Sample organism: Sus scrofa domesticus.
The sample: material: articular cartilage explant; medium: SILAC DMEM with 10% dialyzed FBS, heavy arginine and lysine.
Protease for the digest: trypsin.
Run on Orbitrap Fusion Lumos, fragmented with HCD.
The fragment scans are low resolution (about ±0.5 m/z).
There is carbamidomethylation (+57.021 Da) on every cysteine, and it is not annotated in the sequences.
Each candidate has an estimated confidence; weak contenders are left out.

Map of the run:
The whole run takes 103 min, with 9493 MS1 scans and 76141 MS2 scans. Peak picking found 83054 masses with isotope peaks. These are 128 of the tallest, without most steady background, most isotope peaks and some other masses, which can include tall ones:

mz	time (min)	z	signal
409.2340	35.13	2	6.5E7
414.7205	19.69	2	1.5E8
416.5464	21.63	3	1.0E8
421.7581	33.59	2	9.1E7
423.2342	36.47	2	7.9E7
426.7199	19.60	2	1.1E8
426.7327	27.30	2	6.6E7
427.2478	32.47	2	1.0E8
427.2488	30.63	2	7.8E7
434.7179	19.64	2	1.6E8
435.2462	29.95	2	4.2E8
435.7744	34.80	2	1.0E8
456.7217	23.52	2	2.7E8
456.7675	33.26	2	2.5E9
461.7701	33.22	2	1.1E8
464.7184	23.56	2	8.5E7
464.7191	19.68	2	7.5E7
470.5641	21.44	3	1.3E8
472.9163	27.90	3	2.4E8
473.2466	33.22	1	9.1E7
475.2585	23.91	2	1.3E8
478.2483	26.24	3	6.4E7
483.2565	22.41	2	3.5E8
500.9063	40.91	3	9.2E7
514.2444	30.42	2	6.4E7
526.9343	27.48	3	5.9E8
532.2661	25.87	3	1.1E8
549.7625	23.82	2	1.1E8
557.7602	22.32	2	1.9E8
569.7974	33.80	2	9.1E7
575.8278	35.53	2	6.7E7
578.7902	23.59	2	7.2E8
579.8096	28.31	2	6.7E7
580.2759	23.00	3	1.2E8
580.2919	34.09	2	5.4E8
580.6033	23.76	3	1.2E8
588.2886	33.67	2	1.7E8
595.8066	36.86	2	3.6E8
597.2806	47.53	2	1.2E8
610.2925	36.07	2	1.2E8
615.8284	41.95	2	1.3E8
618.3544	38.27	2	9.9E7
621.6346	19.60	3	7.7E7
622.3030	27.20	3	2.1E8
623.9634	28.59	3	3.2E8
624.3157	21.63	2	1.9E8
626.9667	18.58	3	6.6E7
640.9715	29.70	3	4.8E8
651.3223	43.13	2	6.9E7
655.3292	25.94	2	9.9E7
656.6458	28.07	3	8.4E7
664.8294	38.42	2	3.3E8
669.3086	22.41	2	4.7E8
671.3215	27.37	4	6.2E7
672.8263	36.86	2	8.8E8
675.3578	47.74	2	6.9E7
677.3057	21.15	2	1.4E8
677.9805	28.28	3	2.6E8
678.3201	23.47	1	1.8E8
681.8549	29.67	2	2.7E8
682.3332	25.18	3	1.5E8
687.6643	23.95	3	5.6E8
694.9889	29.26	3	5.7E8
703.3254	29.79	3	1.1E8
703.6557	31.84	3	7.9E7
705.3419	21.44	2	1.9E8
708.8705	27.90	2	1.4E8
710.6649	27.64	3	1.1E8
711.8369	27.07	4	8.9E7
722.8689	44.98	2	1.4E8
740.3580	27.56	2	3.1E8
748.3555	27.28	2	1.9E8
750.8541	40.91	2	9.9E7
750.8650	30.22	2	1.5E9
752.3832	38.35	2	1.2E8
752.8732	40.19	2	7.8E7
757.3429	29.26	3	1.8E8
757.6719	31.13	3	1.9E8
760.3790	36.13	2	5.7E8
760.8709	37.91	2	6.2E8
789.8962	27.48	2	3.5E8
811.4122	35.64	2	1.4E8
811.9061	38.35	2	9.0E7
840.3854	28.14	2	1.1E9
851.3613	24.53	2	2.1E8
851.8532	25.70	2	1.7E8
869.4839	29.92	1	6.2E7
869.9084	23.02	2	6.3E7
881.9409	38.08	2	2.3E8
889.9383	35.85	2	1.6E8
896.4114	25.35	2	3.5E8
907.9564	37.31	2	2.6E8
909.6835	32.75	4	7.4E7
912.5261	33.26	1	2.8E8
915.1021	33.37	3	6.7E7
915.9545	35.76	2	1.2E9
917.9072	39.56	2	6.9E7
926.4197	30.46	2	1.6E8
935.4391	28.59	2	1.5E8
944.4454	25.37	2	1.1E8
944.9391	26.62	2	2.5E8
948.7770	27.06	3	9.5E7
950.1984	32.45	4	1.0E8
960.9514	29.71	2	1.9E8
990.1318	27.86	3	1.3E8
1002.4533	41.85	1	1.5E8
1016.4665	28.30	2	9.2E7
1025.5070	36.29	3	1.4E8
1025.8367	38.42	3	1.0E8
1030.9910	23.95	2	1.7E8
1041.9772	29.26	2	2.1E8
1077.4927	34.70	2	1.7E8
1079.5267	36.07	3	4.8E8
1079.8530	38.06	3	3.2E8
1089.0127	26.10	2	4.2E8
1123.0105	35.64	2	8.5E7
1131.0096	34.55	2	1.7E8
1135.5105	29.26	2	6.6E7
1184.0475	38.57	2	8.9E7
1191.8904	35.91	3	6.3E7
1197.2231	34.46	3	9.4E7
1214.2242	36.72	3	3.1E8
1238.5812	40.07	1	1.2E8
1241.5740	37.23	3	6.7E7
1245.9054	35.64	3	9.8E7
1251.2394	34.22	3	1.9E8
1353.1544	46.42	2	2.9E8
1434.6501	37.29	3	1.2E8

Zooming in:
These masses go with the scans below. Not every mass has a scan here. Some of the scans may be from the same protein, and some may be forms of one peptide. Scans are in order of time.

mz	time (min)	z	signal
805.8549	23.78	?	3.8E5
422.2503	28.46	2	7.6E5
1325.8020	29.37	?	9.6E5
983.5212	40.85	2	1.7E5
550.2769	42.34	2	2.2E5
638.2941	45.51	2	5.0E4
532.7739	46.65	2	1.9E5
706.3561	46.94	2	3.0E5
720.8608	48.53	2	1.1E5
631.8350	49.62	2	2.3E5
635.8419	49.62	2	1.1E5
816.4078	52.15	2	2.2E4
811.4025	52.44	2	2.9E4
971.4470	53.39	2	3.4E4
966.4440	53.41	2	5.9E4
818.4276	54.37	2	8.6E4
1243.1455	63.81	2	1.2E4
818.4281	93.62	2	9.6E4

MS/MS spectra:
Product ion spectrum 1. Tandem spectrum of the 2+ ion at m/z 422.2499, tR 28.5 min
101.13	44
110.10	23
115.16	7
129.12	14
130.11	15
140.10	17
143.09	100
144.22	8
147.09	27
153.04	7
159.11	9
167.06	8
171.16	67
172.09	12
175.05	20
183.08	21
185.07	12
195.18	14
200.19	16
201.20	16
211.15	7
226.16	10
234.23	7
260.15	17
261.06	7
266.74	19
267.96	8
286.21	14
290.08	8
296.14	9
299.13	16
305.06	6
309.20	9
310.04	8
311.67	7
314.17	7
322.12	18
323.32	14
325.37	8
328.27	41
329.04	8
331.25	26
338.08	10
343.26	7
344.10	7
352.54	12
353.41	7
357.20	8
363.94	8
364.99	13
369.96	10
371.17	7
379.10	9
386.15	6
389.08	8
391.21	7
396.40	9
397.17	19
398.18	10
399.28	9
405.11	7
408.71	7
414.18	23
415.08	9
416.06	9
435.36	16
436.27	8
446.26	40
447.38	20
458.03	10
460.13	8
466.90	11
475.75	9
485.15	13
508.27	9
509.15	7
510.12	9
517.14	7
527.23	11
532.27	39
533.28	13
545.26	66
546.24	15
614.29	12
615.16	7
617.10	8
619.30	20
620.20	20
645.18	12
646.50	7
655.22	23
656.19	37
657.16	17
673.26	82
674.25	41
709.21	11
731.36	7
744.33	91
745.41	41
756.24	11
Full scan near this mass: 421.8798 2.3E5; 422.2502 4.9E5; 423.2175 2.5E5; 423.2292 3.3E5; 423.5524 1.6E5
Best match: VAQVDALK
Estimated confidence: very strong
Source protein: Cytokine like 1 (CYTL1, A0A8D1N1E0)
Identified fragments:
129.12: y1-H2O
143.09: a2
147.09: y1
153.04: b2-H2O
171.16: b2
260.15: y2
299.13: b3
314.17: y3-NH3
331.25: y3
446.26: y4
545.26: y5
546.24: y5 M+1
673.26: y6
674.25: y6 M+1
744.33: y7
745.41: y7 M+1

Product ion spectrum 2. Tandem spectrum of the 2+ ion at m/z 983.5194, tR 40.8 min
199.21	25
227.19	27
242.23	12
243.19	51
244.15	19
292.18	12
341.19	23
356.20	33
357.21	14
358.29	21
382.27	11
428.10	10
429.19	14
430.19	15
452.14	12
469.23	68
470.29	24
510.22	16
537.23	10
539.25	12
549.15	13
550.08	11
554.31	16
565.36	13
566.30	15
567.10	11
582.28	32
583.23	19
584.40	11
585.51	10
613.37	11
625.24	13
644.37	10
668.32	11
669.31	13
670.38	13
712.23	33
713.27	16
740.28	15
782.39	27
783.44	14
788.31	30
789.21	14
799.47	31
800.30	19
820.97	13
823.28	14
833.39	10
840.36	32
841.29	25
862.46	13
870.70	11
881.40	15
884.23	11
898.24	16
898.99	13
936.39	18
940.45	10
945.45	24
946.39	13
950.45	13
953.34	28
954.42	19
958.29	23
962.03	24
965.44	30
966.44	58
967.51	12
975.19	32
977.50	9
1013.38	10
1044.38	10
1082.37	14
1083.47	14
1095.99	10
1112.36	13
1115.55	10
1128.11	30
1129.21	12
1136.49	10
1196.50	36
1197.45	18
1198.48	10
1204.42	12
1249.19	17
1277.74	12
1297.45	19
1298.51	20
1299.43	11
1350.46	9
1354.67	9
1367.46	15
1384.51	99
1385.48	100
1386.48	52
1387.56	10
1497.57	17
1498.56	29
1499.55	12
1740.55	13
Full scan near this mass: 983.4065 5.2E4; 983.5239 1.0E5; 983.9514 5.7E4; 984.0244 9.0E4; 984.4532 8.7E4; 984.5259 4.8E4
Best match: IINQISTNEIQSDQNLK[Label:13C(6)15N(2)]
Estimated confidence: very strong
Source protein: Angiopoietin like 2 (ANGPTL2, A0A8D1E6F6)
Identified fragments:
227.19: b2
341.19: b3
382.27: y3
452.14: b4-NH3
469.23: b4
470.29: b4 M+1
510.22: y4
554.31: a5
582.28: b5
625.24: y5
669.31: b6
712.23: y6
713.27: y6 M+1
823.28: y7-NH3
840.36: y7
936.39: y8-NH3
953.34: y8
954.42: y8 M+1
1013.38: b9
1082.37: y9
1196.50: y10
1197.45: y10 M+1
1297.45: y11
1384.51: y12
1385.48: y12 M+1
1497.57: y13

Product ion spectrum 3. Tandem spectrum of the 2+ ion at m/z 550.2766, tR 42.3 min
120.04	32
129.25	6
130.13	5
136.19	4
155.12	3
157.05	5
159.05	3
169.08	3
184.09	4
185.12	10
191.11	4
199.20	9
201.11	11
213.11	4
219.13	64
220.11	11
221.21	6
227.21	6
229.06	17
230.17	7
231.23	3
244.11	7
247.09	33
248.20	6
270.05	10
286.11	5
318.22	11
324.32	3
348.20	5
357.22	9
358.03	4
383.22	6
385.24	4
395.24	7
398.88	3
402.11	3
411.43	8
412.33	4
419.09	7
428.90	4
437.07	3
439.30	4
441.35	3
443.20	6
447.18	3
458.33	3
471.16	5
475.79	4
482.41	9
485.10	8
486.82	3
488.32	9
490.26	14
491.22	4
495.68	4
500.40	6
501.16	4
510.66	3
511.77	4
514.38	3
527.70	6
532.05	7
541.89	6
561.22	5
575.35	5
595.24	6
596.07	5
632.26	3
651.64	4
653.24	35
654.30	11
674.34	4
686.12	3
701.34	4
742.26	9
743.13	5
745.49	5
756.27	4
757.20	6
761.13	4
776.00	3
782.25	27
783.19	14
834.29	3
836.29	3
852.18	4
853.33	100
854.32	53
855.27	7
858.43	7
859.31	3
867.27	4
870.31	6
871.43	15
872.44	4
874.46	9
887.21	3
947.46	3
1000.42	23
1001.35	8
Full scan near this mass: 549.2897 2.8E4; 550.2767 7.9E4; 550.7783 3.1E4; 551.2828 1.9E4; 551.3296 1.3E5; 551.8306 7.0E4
Best match: VFAEYASFR[Label:13C(6)15N(4)]
Estimated confidence: very strong
Source protein: Angiopoietin like 2 (ANGPTL2, A0A8D1E6F6)
Identified fragments:
120.04: immonium F
185.12: y1
219.13: a2
229.06: b2-H2O
247.09: b2
318.22: b3
402.11: y3-NH3
447.18: b4
490.26: y4
491.22: y4 M+1
653.24: y5
654.30: y5 M+1
782.25: y6
783.19: y6 M+1
836.29: y7-NH3
853.33: y7
854.32: y7 M+1
1000.42: y8
1001.35: y8 M+1

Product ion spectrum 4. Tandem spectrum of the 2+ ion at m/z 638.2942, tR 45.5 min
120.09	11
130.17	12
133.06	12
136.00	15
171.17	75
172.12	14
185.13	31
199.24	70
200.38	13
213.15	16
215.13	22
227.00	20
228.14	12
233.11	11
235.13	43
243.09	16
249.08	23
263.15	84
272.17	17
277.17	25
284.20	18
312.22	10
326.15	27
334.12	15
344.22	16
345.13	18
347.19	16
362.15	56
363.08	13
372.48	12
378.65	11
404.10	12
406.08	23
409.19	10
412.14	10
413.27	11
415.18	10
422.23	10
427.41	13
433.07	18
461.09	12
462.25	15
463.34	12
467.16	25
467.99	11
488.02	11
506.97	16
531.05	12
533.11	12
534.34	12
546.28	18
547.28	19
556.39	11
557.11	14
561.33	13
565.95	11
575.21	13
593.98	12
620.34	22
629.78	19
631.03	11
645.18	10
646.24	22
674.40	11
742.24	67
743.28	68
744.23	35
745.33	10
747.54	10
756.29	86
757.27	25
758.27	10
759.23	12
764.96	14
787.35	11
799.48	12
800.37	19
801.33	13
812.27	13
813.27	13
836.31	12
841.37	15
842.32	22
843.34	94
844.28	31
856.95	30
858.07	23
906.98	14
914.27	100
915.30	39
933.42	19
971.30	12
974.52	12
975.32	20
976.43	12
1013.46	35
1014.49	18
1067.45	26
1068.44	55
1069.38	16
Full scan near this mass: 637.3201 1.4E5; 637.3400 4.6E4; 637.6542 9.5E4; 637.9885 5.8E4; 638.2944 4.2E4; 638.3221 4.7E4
Best match: DFVASPQCWR[Label:13C(6)15N(4)]
Estimated confidence: very strong
Source protein: Cytokine like 1 (CYTL1, A0A8D1N1E0)
Identified fragments:
120.09: immonium F
185.13: y1
235.13: a2
263.15: b2
334.12: a3
344.22: b3-H2O
362.15: b3
363.08: b3 M+1
415.18: b4-H2O
756.29: y5
757.27: y5 M+1
843.34: y6
844.28: y6 M+1
914.27: y7
915.30: y7 M+1
1013.46: y8
1014.49: y8 M+1

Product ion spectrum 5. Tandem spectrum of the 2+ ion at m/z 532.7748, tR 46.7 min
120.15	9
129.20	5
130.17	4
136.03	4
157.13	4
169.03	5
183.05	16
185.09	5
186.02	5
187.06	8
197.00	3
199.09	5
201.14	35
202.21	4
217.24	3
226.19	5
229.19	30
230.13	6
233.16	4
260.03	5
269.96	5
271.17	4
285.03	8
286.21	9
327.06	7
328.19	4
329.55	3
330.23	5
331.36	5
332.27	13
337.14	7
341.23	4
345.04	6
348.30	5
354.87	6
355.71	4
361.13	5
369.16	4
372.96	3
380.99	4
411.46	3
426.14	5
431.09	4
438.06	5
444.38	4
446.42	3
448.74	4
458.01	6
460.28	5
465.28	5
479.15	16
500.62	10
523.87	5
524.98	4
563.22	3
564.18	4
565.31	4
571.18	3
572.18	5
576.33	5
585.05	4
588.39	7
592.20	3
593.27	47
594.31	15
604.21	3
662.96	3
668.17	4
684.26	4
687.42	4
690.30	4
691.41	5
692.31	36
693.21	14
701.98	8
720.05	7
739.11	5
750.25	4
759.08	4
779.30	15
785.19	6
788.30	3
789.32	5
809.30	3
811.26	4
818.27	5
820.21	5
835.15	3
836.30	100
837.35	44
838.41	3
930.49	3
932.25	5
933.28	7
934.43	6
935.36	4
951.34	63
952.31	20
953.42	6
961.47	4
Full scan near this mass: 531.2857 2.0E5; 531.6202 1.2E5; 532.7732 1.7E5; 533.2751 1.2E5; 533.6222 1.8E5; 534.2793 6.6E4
Best match: LDGSVNFFR[Label:13C(6)15N(4)]
Estimated confidence: very strong
Source protein: Angiopoietin like 2 (ANGPTL2, A0A8D1E6F6)
Identified fragments:
120.15: immonium F
185.09: y1
201.14: a2
229.19: b2
286.21: b3
332.27: y2
479.15: y3
593.27: y4
594.31: y4 M+1
692.31: y5
693.21: y5 M+1
779.30: y6
836.30: y7
837.35: y7 M+1
951.34: y8
952.31: y8 M+1

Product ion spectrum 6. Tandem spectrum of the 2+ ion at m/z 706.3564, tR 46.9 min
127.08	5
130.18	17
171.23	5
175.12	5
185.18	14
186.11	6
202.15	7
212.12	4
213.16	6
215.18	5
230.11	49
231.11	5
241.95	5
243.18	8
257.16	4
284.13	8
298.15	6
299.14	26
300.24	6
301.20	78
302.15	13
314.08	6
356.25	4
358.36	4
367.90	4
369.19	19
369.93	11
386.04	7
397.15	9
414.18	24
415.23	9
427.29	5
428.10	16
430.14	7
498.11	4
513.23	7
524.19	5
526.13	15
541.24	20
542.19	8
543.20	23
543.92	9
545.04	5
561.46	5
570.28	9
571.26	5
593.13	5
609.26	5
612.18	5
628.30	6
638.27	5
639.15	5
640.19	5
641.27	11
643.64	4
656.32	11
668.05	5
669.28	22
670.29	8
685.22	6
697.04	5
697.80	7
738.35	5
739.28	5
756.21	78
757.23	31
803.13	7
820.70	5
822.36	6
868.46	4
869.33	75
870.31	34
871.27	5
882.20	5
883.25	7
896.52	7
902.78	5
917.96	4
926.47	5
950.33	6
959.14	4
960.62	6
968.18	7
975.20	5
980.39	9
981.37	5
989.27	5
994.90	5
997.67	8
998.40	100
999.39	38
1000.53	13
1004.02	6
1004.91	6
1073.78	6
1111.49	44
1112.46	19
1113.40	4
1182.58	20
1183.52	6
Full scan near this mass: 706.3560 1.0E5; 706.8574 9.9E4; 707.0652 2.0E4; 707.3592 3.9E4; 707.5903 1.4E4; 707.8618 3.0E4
Best match: DNALELSQLENR[Label:13C(6)15N(4)]
Estimated confidence: very strong
Source protein: Angiopoietin like 2 (ANGPTL2, A0A8D1E6F6)
Identified fragments:
185.18: y1
202.15: a2
212.12: b2-H2O
230.11: b2
284.13: b3-NH3
299.14: y2
301.20: b3
369.93: y6-H2O 2+
397.15: b4-NH3
414.18: b4
415.23: b4 M+1
428.10: y3
524.19: y4-NH3
526.13: b5-NH3
541.24: y4
542.19: y4 M+1
543.20: b5
638.27: b6-H2O
639.15: b6-NH3
656.32: b6
669.28: y5
670.29: y5 M+1
738.35: y6-H2O
739.28: y6-NH3
756.21: y6
757.23: y6 M+1
869.33: y7
870.31: y7 M+1
980.39: y8-H2O
998.40: y8
999.39: y8 M+1
1111.49: y9
1112.46: y9 M+1
1182.58: y10
1183.52: y10 M+1

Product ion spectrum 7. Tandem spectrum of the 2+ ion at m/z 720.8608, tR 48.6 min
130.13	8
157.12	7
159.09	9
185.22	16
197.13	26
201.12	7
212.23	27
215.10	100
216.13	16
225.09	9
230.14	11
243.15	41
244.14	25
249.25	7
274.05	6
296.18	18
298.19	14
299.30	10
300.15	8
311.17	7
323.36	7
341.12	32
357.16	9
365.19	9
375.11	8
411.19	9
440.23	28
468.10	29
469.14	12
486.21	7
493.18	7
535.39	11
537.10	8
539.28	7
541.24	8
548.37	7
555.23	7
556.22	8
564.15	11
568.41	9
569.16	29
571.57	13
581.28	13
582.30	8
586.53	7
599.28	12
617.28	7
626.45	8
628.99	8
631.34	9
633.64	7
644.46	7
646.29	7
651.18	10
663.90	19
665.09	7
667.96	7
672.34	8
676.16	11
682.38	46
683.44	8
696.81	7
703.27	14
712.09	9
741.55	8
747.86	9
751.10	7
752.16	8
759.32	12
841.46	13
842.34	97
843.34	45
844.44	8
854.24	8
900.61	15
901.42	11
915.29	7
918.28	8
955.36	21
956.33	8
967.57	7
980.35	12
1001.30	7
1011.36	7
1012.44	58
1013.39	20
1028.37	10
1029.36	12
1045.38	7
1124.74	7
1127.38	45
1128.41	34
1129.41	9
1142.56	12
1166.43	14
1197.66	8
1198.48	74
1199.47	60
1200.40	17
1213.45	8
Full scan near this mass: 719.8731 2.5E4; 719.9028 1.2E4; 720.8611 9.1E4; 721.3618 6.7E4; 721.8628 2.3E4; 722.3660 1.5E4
Best match: EIADGLCLEVEGK[Label:13C(6)15N(2)]
Estimated confidence: very strong
Source protein: Translationally-controlled tumor protein (TPT1, P61288)
Identified fragments:
212.23: y2
215.10: a2
225.09: b2-H2O
243.15: b2
296.18: b3-H2O
341.12: y3
411.19: b4-H2O
440.23: y4
468.10: b5-H2O
469.14: b5-H2O M+1
486.21: b5
569.16: y5
581.28: b6-H2O
599.28: b6
682.38: y6
683.44: y6 M+1
712.09: precursor-H2O 2+
759.32: b7
842.34: y7
843.34: y7 M+1
854.24: b8-H2O
955.36: y8
956.33: y8 M+1
1001.30: b9
1012.44: y9
1013.39: y9 M+1
1127.38: y10
1128.41: y10 M+1
1198.48: y11
1199.47: y11 M+1

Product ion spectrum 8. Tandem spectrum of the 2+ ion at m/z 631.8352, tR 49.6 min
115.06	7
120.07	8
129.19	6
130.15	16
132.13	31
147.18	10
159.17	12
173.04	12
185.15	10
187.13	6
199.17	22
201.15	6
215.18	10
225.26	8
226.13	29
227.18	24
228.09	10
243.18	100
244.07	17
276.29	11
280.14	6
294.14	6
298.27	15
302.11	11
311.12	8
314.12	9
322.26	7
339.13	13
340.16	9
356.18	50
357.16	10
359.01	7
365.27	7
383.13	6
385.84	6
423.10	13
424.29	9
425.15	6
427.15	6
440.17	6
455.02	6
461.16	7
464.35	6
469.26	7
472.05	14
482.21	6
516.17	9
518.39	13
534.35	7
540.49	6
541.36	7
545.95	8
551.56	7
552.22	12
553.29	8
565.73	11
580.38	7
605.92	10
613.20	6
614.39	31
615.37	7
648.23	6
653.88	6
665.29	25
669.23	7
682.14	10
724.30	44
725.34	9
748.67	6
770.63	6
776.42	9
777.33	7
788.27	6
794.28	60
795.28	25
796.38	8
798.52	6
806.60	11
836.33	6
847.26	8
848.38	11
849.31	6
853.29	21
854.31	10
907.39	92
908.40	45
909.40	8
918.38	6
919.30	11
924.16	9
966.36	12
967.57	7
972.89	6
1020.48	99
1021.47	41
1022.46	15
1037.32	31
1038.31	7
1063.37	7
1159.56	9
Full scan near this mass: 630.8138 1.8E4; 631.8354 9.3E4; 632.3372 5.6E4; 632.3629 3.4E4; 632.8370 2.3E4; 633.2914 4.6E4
Best match: NQLIELEFEK
Estimated confidence: very strong
Source protein: Procollagen C-endopeptidase enhancer 2 (PCOLCE2, A0A4X1T707)
Identified fragments:
120.07: immonium F
147.18: y1
215.18: a2
243.18: b2
339.13: b3-NH3
356.18: b3
357.16: b3 M+1
423.10: y3
469.26: b4
552.22: y4
580.38: b5-H2O
648.23: y5-NH3
665.29: y5
794.28: y6
795.28: y6 M+1
907.39: y7
908.40: y7 M+1
1020.48: y8
1021.47: y8 M+1

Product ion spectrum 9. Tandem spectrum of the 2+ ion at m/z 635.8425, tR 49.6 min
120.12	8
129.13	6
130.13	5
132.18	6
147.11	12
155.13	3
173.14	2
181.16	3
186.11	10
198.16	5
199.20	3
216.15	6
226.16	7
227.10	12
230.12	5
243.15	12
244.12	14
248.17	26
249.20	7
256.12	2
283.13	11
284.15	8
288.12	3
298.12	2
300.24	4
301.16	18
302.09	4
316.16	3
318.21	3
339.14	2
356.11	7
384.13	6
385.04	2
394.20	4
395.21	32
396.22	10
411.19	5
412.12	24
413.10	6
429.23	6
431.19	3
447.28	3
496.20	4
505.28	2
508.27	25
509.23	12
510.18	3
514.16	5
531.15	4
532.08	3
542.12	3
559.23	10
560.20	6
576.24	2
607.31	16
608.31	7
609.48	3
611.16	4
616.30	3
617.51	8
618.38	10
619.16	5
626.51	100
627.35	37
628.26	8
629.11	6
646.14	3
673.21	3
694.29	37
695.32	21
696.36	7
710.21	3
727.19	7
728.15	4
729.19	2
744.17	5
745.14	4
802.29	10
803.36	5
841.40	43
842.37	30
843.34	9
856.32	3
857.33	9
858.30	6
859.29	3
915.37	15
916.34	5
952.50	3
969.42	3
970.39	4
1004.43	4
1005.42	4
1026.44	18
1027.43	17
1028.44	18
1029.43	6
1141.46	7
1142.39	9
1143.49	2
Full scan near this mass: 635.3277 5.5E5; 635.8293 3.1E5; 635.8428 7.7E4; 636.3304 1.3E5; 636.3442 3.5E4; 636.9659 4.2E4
Relative to scan 8, this peptide measures about 8.01 Da heavier. The peaks in common include scan 8's b2 and b3. Moved by the same mass: that scan's y1 to 155.13, y3 to 431.19, y5 to 673.21, y6 to 802.29, y7 to 915.37.
Best match: NQLIELEFEK[Label:13C(6)15N(2)]
Estimated confidence: strong
Source protein: Procollagen C-endopeptidase enhancer 2 (PCOLCE2, A0A4X1T707)
Identified fragments:
120.12: immonium F
155.13: y1
243.15: b2
339.14: b3-NH3
356.11: b3
431.19: y3
626.51: precursor-H2O 2+
673.21: y5
694.29: b6-NH3
695.32: b6-NH3 M+1
802.29: y6
803.36: y6 M+1
915.37: y7
916.34: y7 M+1
969.42: b8-H2O
970.39: b8-NH3
1028.44: y8
1029.43: y8 M+1

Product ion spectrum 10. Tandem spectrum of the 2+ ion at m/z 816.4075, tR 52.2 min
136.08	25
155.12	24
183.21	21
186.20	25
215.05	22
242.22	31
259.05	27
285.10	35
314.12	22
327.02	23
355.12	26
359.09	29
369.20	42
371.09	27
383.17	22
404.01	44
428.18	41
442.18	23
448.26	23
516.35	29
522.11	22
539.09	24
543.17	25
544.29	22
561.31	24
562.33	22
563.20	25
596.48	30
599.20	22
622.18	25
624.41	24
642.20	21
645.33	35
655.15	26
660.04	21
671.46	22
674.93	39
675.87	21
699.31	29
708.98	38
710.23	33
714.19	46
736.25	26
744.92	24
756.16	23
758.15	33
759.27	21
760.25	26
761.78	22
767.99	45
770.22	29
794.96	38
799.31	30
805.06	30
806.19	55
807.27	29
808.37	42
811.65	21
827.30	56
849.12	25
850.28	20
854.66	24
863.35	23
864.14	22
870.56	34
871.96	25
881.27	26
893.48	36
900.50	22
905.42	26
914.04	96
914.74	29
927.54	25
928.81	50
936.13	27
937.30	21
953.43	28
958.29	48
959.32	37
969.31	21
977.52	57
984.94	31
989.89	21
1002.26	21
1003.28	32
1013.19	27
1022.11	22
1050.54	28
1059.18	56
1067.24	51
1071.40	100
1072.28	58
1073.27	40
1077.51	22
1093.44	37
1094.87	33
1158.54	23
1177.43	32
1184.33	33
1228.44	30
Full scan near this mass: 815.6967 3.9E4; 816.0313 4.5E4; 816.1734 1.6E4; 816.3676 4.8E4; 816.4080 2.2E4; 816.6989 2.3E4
Best match: GLNYIIMGQVGEDGR[Label:13C(6)15N(4)]
Estimated confidence: very strong
Source protein: Procollagen C-endopeptidase enhancer 2 (PCOLCE2, A0A4X1T707)
Identified fragments:
136.08: immonium Y
242.22: y2
285.10: b3
448.26: b4
543.17: y5 or b5-H2O
561.31: b5
642.20: y6
770.22: y7
827.30: y8
958.29: y9
959.32: y9 M+1
1071.40: y10
1072.28: y10 M+1
1184.33: y11

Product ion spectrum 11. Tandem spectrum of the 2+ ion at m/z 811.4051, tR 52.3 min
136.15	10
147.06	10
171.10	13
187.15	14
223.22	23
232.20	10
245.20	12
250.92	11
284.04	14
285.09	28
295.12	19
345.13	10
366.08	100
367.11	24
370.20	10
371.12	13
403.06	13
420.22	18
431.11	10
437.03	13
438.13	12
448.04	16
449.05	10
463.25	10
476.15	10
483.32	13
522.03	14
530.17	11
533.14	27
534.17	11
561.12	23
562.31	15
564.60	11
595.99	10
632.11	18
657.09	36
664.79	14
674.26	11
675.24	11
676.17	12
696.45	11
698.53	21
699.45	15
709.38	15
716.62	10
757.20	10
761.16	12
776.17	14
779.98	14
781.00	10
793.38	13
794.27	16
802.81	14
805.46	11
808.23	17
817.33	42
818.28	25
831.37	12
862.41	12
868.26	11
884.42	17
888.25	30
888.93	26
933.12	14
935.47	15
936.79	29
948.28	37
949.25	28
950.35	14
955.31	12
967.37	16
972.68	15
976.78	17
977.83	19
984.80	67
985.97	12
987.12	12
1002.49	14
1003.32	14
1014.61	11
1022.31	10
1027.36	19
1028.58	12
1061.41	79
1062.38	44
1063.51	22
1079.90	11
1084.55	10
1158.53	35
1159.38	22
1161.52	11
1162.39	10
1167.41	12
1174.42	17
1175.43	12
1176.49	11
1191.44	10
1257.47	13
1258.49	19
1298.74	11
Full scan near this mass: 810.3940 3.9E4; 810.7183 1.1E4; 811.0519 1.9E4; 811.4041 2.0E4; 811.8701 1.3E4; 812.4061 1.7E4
Compared with scan 10, the neutral mass is about 10.00 Da lighter. Recurring here: scan 10's b3, b4 and b5. Shifted by that mass: that scan's y2 to 232.20, y6 to 632.11, y8 to 817.33, y9 to 948.28, y10 to 1061.41.
Best match: GLNYIIMGQVGEDGR
Estimated confidence: very strong
Source protein: Procollagen C-endopeptidase enhancer 2 (PCOLCE2, A0A4X1T707)
Identified fragments:
171.10: b2
232.20: y2
285.09: b3
420.22: a4
431.11: b4-NH3
448.04: b4
476.15: y4
533.14: y5
534.17: y5 M+1
561.12: b5
632.11: y6
674.26: b6
817.33: y8
818.28: y8 M+1
862.41: b8
948.28: y9
949.25: y9 M+1
1061.41: y10
1062.38: y10 M+1
1174.42: y11
1175.43: y11 M+1
1258.49: b12-NH3

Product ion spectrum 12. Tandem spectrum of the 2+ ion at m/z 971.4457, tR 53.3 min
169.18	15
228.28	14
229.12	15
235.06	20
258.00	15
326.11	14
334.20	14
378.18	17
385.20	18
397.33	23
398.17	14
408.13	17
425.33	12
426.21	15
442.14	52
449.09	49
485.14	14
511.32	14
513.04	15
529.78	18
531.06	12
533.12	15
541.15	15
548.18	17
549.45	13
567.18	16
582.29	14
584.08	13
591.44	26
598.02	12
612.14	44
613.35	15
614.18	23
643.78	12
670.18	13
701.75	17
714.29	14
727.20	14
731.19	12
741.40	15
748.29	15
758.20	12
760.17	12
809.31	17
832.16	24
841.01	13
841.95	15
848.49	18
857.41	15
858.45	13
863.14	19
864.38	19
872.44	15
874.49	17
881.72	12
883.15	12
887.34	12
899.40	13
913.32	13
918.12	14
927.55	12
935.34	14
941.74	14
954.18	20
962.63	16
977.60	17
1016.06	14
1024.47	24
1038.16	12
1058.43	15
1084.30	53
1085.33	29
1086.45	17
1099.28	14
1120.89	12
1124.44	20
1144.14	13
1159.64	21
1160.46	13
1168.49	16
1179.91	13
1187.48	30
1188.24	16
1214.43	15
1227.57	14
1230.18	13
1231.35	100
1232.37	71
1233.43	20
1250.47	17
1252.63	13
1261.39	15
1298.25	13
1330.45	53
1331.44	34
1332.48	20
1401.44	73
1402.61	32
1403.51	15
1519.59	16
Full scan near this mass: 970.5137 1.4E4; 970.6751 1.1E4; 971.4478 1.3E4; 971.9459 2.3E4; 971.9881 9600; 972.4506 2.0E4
Best match: YDYVAVFNGGEINDAER[Label:13C(6)15N(4)]
Estimated confidence: very strong
Source protein: Procollagen C-endopeptidase enhancer 2 (PCOLCE2, A0A4X1T707)
Identified fragments:
385.20: y3
442.14: b3
513.04: a4
541.15: b4
584.08: a5
612.14: b5
614.18: y5
727.20: y6
913.32: y8
954.18: b8-H2O
1084.30: y10
1085.33: y10 M+1
1231.35: y11
1232.37: y11 M+1
1330.45: y12
1331.44: y12 M+1
1401.44: y13
1402.61: y13 M+1

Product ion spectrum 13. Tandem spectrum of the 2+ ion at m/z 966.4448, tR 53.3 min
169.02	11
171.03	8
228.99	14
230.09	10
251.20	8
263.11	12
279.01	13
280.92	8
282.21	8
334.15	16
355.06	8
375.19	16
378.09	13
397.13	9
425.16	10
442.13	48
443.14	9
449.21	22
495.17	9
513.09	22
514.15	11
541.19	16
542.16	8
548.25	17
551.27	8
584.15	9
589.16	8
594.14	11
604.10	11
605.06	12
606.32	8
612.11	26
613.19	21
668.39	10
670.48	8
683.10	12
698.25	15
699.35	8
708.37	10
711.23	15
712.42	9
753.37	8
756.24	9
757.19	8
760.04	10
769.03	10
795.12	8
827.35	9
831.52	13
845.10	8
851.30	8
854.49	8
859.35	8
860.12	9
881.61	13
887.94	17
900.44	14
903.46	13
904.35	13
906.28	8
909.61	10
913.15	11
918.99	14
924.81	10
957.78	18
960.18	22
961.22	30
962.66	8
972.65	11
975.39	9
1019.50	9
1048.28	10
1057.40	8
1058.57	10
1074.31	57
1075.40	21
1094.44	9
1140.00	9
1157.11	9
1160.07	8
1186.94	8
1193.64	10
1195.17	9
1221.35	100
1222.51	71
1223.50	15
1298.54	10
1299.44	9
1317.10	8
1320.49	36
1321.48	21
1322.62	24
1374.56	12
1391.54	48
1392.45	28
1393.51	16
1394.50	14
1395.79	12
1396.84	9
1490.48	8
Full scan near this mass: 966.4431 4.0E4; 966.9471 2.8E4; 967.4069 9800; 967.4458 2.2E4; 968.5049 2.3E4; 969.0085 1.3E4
Relative to scan 12, the neutral mass is about 10.00 Da lighter. Recurring here: that scan's b3, b4 and b5. Shifted by that mass: that scan's y3 to 375.19, y5 to 604.10, y8 to 903.46, y10 to 1074.31, y11 to 1221.35.
Best match: YDYVAVFNGGEINDAER
Estimated confidence: very strong
Source protein: Procollagen C-endopeptidase enhancer 2 (PCOLCE2, A0A4X1T707)
Identified fragments:
251.20: a2
279.01: b2
375.19: y3
442.13: b3
443.14: b3 M+1
513.09: a4
541.19: b4
584.15: a5
594.14: b5-H2O
604.10: y5
612.11: b5
711.23: b6
712.42: b6 M+1
827.35: y15 2+
903.46: y8
960.18: y9
1074.31: y10
1075.40: y10 M+1
1221.35: y11
1222.51: y11 M+1
1320.49: y12
1321.48: y12 M+1
1374.56: y13-NH3
1391.54: y13
1392.45: y13 M+1
1490.48: y14

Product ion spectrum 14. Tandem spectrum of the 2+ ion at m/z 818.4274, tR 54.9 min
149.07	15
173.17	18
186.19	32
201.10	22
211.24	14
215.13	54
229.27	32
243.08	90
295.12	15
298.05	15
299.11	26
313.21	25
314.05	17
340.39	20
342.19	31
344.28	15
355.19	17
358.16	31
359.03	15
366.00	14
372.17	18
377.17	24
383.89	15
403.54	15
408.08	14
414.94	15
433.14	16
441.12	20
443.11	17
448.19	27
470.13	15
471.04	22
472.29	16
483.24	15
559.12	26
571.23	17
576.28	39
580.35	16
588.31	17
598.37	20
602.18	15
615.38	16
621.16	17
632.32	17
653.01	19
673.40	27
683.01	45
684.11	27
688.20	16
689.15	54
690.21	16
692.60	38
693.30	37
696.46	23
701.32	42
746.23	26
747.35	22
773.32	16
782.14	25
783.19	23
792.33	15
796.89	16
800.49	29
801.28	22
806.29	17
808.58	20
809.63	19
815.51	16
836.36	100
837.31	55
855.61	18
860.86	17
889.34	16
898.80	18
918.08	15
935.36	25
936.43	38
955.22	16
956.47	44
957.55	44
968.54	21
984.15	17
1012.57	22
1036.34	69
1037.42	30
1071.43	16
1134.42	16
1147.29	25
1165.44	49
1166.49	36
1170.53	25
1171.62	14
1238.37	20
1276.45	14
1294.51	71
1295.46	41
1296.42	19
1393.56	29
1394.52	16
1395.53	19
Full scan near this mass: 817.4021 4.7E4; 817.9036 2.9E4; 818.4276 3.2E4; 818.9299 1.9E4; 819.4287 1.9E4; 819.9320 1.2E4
Best match: LEVEETVFLQATEK
Estimated confidence: very strong
Source protein: Complement C1q B chain (C1QB, A0A8D1NUC8)
Identified fragments:
215.13: a2
243.08: b2
342.19: b3
377.17: y3
443.11: a4
448.19: y4
471.04: b4
576.28: y5
689.15: y6
690.21: y6 M+1
701.32: b6
800.49: b7
836.36: y7
837.31: y7 M+1
935.36: y8
1036.34: y9
1037.42: y9 M+1
1165.44: y10
1166.49: y10 M+1
1170.53: b10-H2O
1171.62: b10-H2O M+1
1294.51: y11
1295.46: y11 M+1
1393.56: y12
1394.52: y12 M+1

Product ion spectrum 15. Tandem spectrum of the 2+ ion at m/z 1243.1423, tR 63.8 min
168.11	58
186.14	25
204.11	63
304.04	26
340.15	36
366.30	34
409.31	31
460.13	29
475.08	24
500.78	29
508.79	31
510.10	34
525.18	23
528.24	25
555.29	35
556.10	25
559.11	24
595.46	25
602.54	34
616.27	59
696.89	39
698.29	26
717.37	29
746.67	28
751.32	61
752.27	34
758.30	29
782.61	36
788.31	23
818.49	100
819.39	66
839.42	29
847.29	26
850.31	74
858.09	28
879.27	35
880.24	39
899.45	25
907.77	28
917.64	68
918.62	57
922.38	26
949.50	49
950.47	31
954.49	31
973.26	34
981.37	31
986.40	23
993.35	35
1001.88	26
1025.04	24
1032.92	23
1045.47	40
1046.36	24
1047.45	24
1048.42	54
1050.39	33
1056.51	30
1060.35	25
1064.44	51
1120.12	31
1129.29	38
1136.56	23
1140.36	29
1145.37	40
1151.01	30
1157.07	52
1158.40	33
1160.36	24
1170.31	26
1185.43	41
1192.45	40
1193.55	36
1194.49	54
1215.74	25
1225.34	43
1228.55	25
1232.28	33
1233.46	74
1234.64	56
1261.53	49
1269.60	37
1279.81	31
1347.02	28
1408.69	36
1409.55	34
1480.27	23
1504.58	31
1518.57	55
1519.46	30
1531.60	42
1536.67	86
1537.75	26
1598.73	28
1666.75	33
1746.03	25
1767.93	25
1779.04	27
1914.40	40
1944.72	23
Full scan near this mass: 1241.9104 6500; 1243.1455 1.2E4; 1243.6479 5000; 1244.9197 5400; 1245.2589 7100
Best match: VVTFCDQVQN[Deamidated]TFQVTTGSIVLK
Estimated confidence: weak
Lower-ranked matches: VVTFCDQVQNTFQ[Deamidated]VTTGSIVLK (very weak); VVTFCDQVQNTFQVTTGSIVLK selected as M+1 (very weak)
Source protein: Complement C1q B chain (C1QB, A0A8D1NUC8)
Identified fragments under the best match:
559.11: y5
616.27: y6
717.37: y7
818.49: y8
819.39: y8 M+1
850.31: b7
899.45: y9-H2O
917.64: y9
949.50: b8
950.47: b8 M+1
1045.47: y10
1046.36: y10 M+1
1060.35: b9-NH3
1192.45: b10 or y11
1408.69: y13
1409.55: y13 M+1
1536.67: y14
1537.75: y14 M+1

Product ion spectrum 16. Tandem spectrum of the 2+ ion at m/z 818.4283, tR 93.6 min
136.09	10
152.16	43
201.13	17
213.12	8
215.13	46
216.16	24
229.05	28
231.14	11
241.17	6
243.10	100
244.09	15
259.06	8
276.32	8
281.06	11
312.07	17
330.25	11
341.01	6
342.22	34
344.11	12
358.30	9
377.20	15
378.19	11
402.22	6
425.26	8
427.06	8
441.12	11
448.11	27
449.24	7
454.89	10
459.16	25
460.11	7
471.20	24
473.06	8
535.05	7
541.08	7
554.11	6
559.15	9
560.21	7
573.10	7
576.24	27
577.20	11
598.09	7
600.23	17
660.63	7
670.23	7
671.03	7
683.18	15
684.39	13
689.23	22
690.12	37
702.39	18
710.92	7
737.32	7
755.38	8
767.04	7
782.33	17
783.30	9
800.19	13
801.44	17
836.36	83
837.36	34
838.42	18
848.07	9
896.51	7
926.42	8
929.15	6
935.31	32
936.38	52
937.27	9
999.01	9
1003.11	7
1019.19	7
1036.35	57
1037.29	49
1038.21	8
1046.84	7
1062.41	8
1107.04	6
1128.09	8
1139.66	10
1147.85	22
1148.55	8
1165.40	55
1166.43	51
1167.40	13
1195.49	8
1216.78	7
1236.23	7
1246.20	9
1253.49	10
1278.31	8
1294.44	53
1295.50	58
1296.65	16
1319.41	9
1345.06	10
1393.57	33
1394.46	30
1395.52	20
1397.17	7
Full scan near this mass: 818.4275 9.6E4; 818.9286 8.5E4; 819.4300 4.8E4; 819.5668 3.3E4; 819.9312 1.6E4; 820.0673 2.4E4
Same precursor as scan 14, but 39 min later. Shared peaks include scan 14's y5, y6, y7, y8, y9, y10, y11 and y12.
Best match: LEVEETVFLQATEK
Estimated confidence: very strong
Source protein: Complement C1q B chain (C1QB, A0A8D1NUC8)
Identified fragments:
215.13: a2
243.10: b2
259.06: y2-NH3
342.22: b3
377.20: y3
448.11: y4
449.24: y4 M+1
471.20: b4
559.15: y5-NH3
576.24: y5
577.20: y5 M+1
600.23: b5
683.18: b6-H2O
689.23: y6
782.33: b7-H2O
783.30: b7-H2O M+1
800.19: b7
836.36: y7
837.36: y7 M+1
935.31: y8
1036.35: y9
1148.55: y10-NH3
1165.40: y10
1166.43: y10 M+1
1294.44: y11
1393.57: y12
1394.46: y12 M+1

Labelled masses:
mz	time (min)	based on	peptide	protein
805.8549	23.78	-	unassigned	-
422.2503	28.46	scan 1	VAQVDALK	CYTL1
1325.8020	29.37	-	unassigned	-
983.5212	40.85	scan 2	IINQISTNEIQSDQNLK[Label:13C(6)15N(2)]	ANGPTL2
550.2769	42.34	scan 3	VFAEYASFR[Label:13C(6)15N(4)]	ANGPTL2
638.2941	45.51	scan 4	DFVASPQCWR[Label:13C(6)15N(4)]	CYTL1
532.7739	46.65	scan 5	LDGSVNFFR[Label:13C(6)15N(4)]	ANGPTL2
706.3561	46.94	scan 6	DNALELSQLENR[Label:13C(6)15N(4)]	ANGPTL2
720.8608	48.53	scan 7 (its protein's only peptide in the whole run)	EIADGLCLEVEGK[Label:13C(6)15N(2)]	TPT1 (rests on one peptide)
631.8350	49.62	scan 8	NQLIELEFEK	PCOLCE2
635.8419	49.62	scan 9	NQLIELEFEK[Label:13C(6)15N(2)]	PCOLCE2
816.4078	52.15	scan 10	GLNYIIMGQVGEDGR[Label:13C(6)15N(4)]	PCOLCE2
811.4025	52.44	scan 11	GLNYIIMGQVGEDGR	PCOLCE2
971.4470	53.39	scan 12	YDYVAVFNGGEINDAER[Label:13C(6)15N(4)]	PCOLCE2
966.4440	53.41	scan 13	YDYVAVFNGGEINDAER	PCOLCE2
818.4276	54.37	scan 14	LEVEETVFLQATEK	C1QB
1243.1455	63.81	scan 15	VVTFCDQVQN[Deamidated]TFQVTTGSIVLK (uncertain)	C1QB
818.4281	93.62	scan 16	LEVEETVFLQATEK	C1QB

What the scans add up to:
- Scans 1 and 4: 2 peptides of Cytokine like 1 (CYTL1, A0A8D1N1E0). These scans cover residues 75-92 of its 149 residues.
- Scans 2, 3, 5 and 6: 4 peptides of Angiopoietin like 2 (ANGPTL2, A0A8D1E6F6). These scans cover residues 150-161, 233-249, 323-331 and 377-385 of its 493 residues.
- Scans 8, 9, 10, 11, 12 and 13: 3 peptides of Procollagen C-endopeptidase enhancer 2 (PCOLCE2, A0A4X1T707). These scans cover residues 539-548, 559-575 and 722-736 of its 764 residues.
- Scans 14, 15 and 16: 2 peptides of Complement C1q B chain (C1QB, A0A8D1NUC8). These scans cover residues 236-271 of its 295 residues.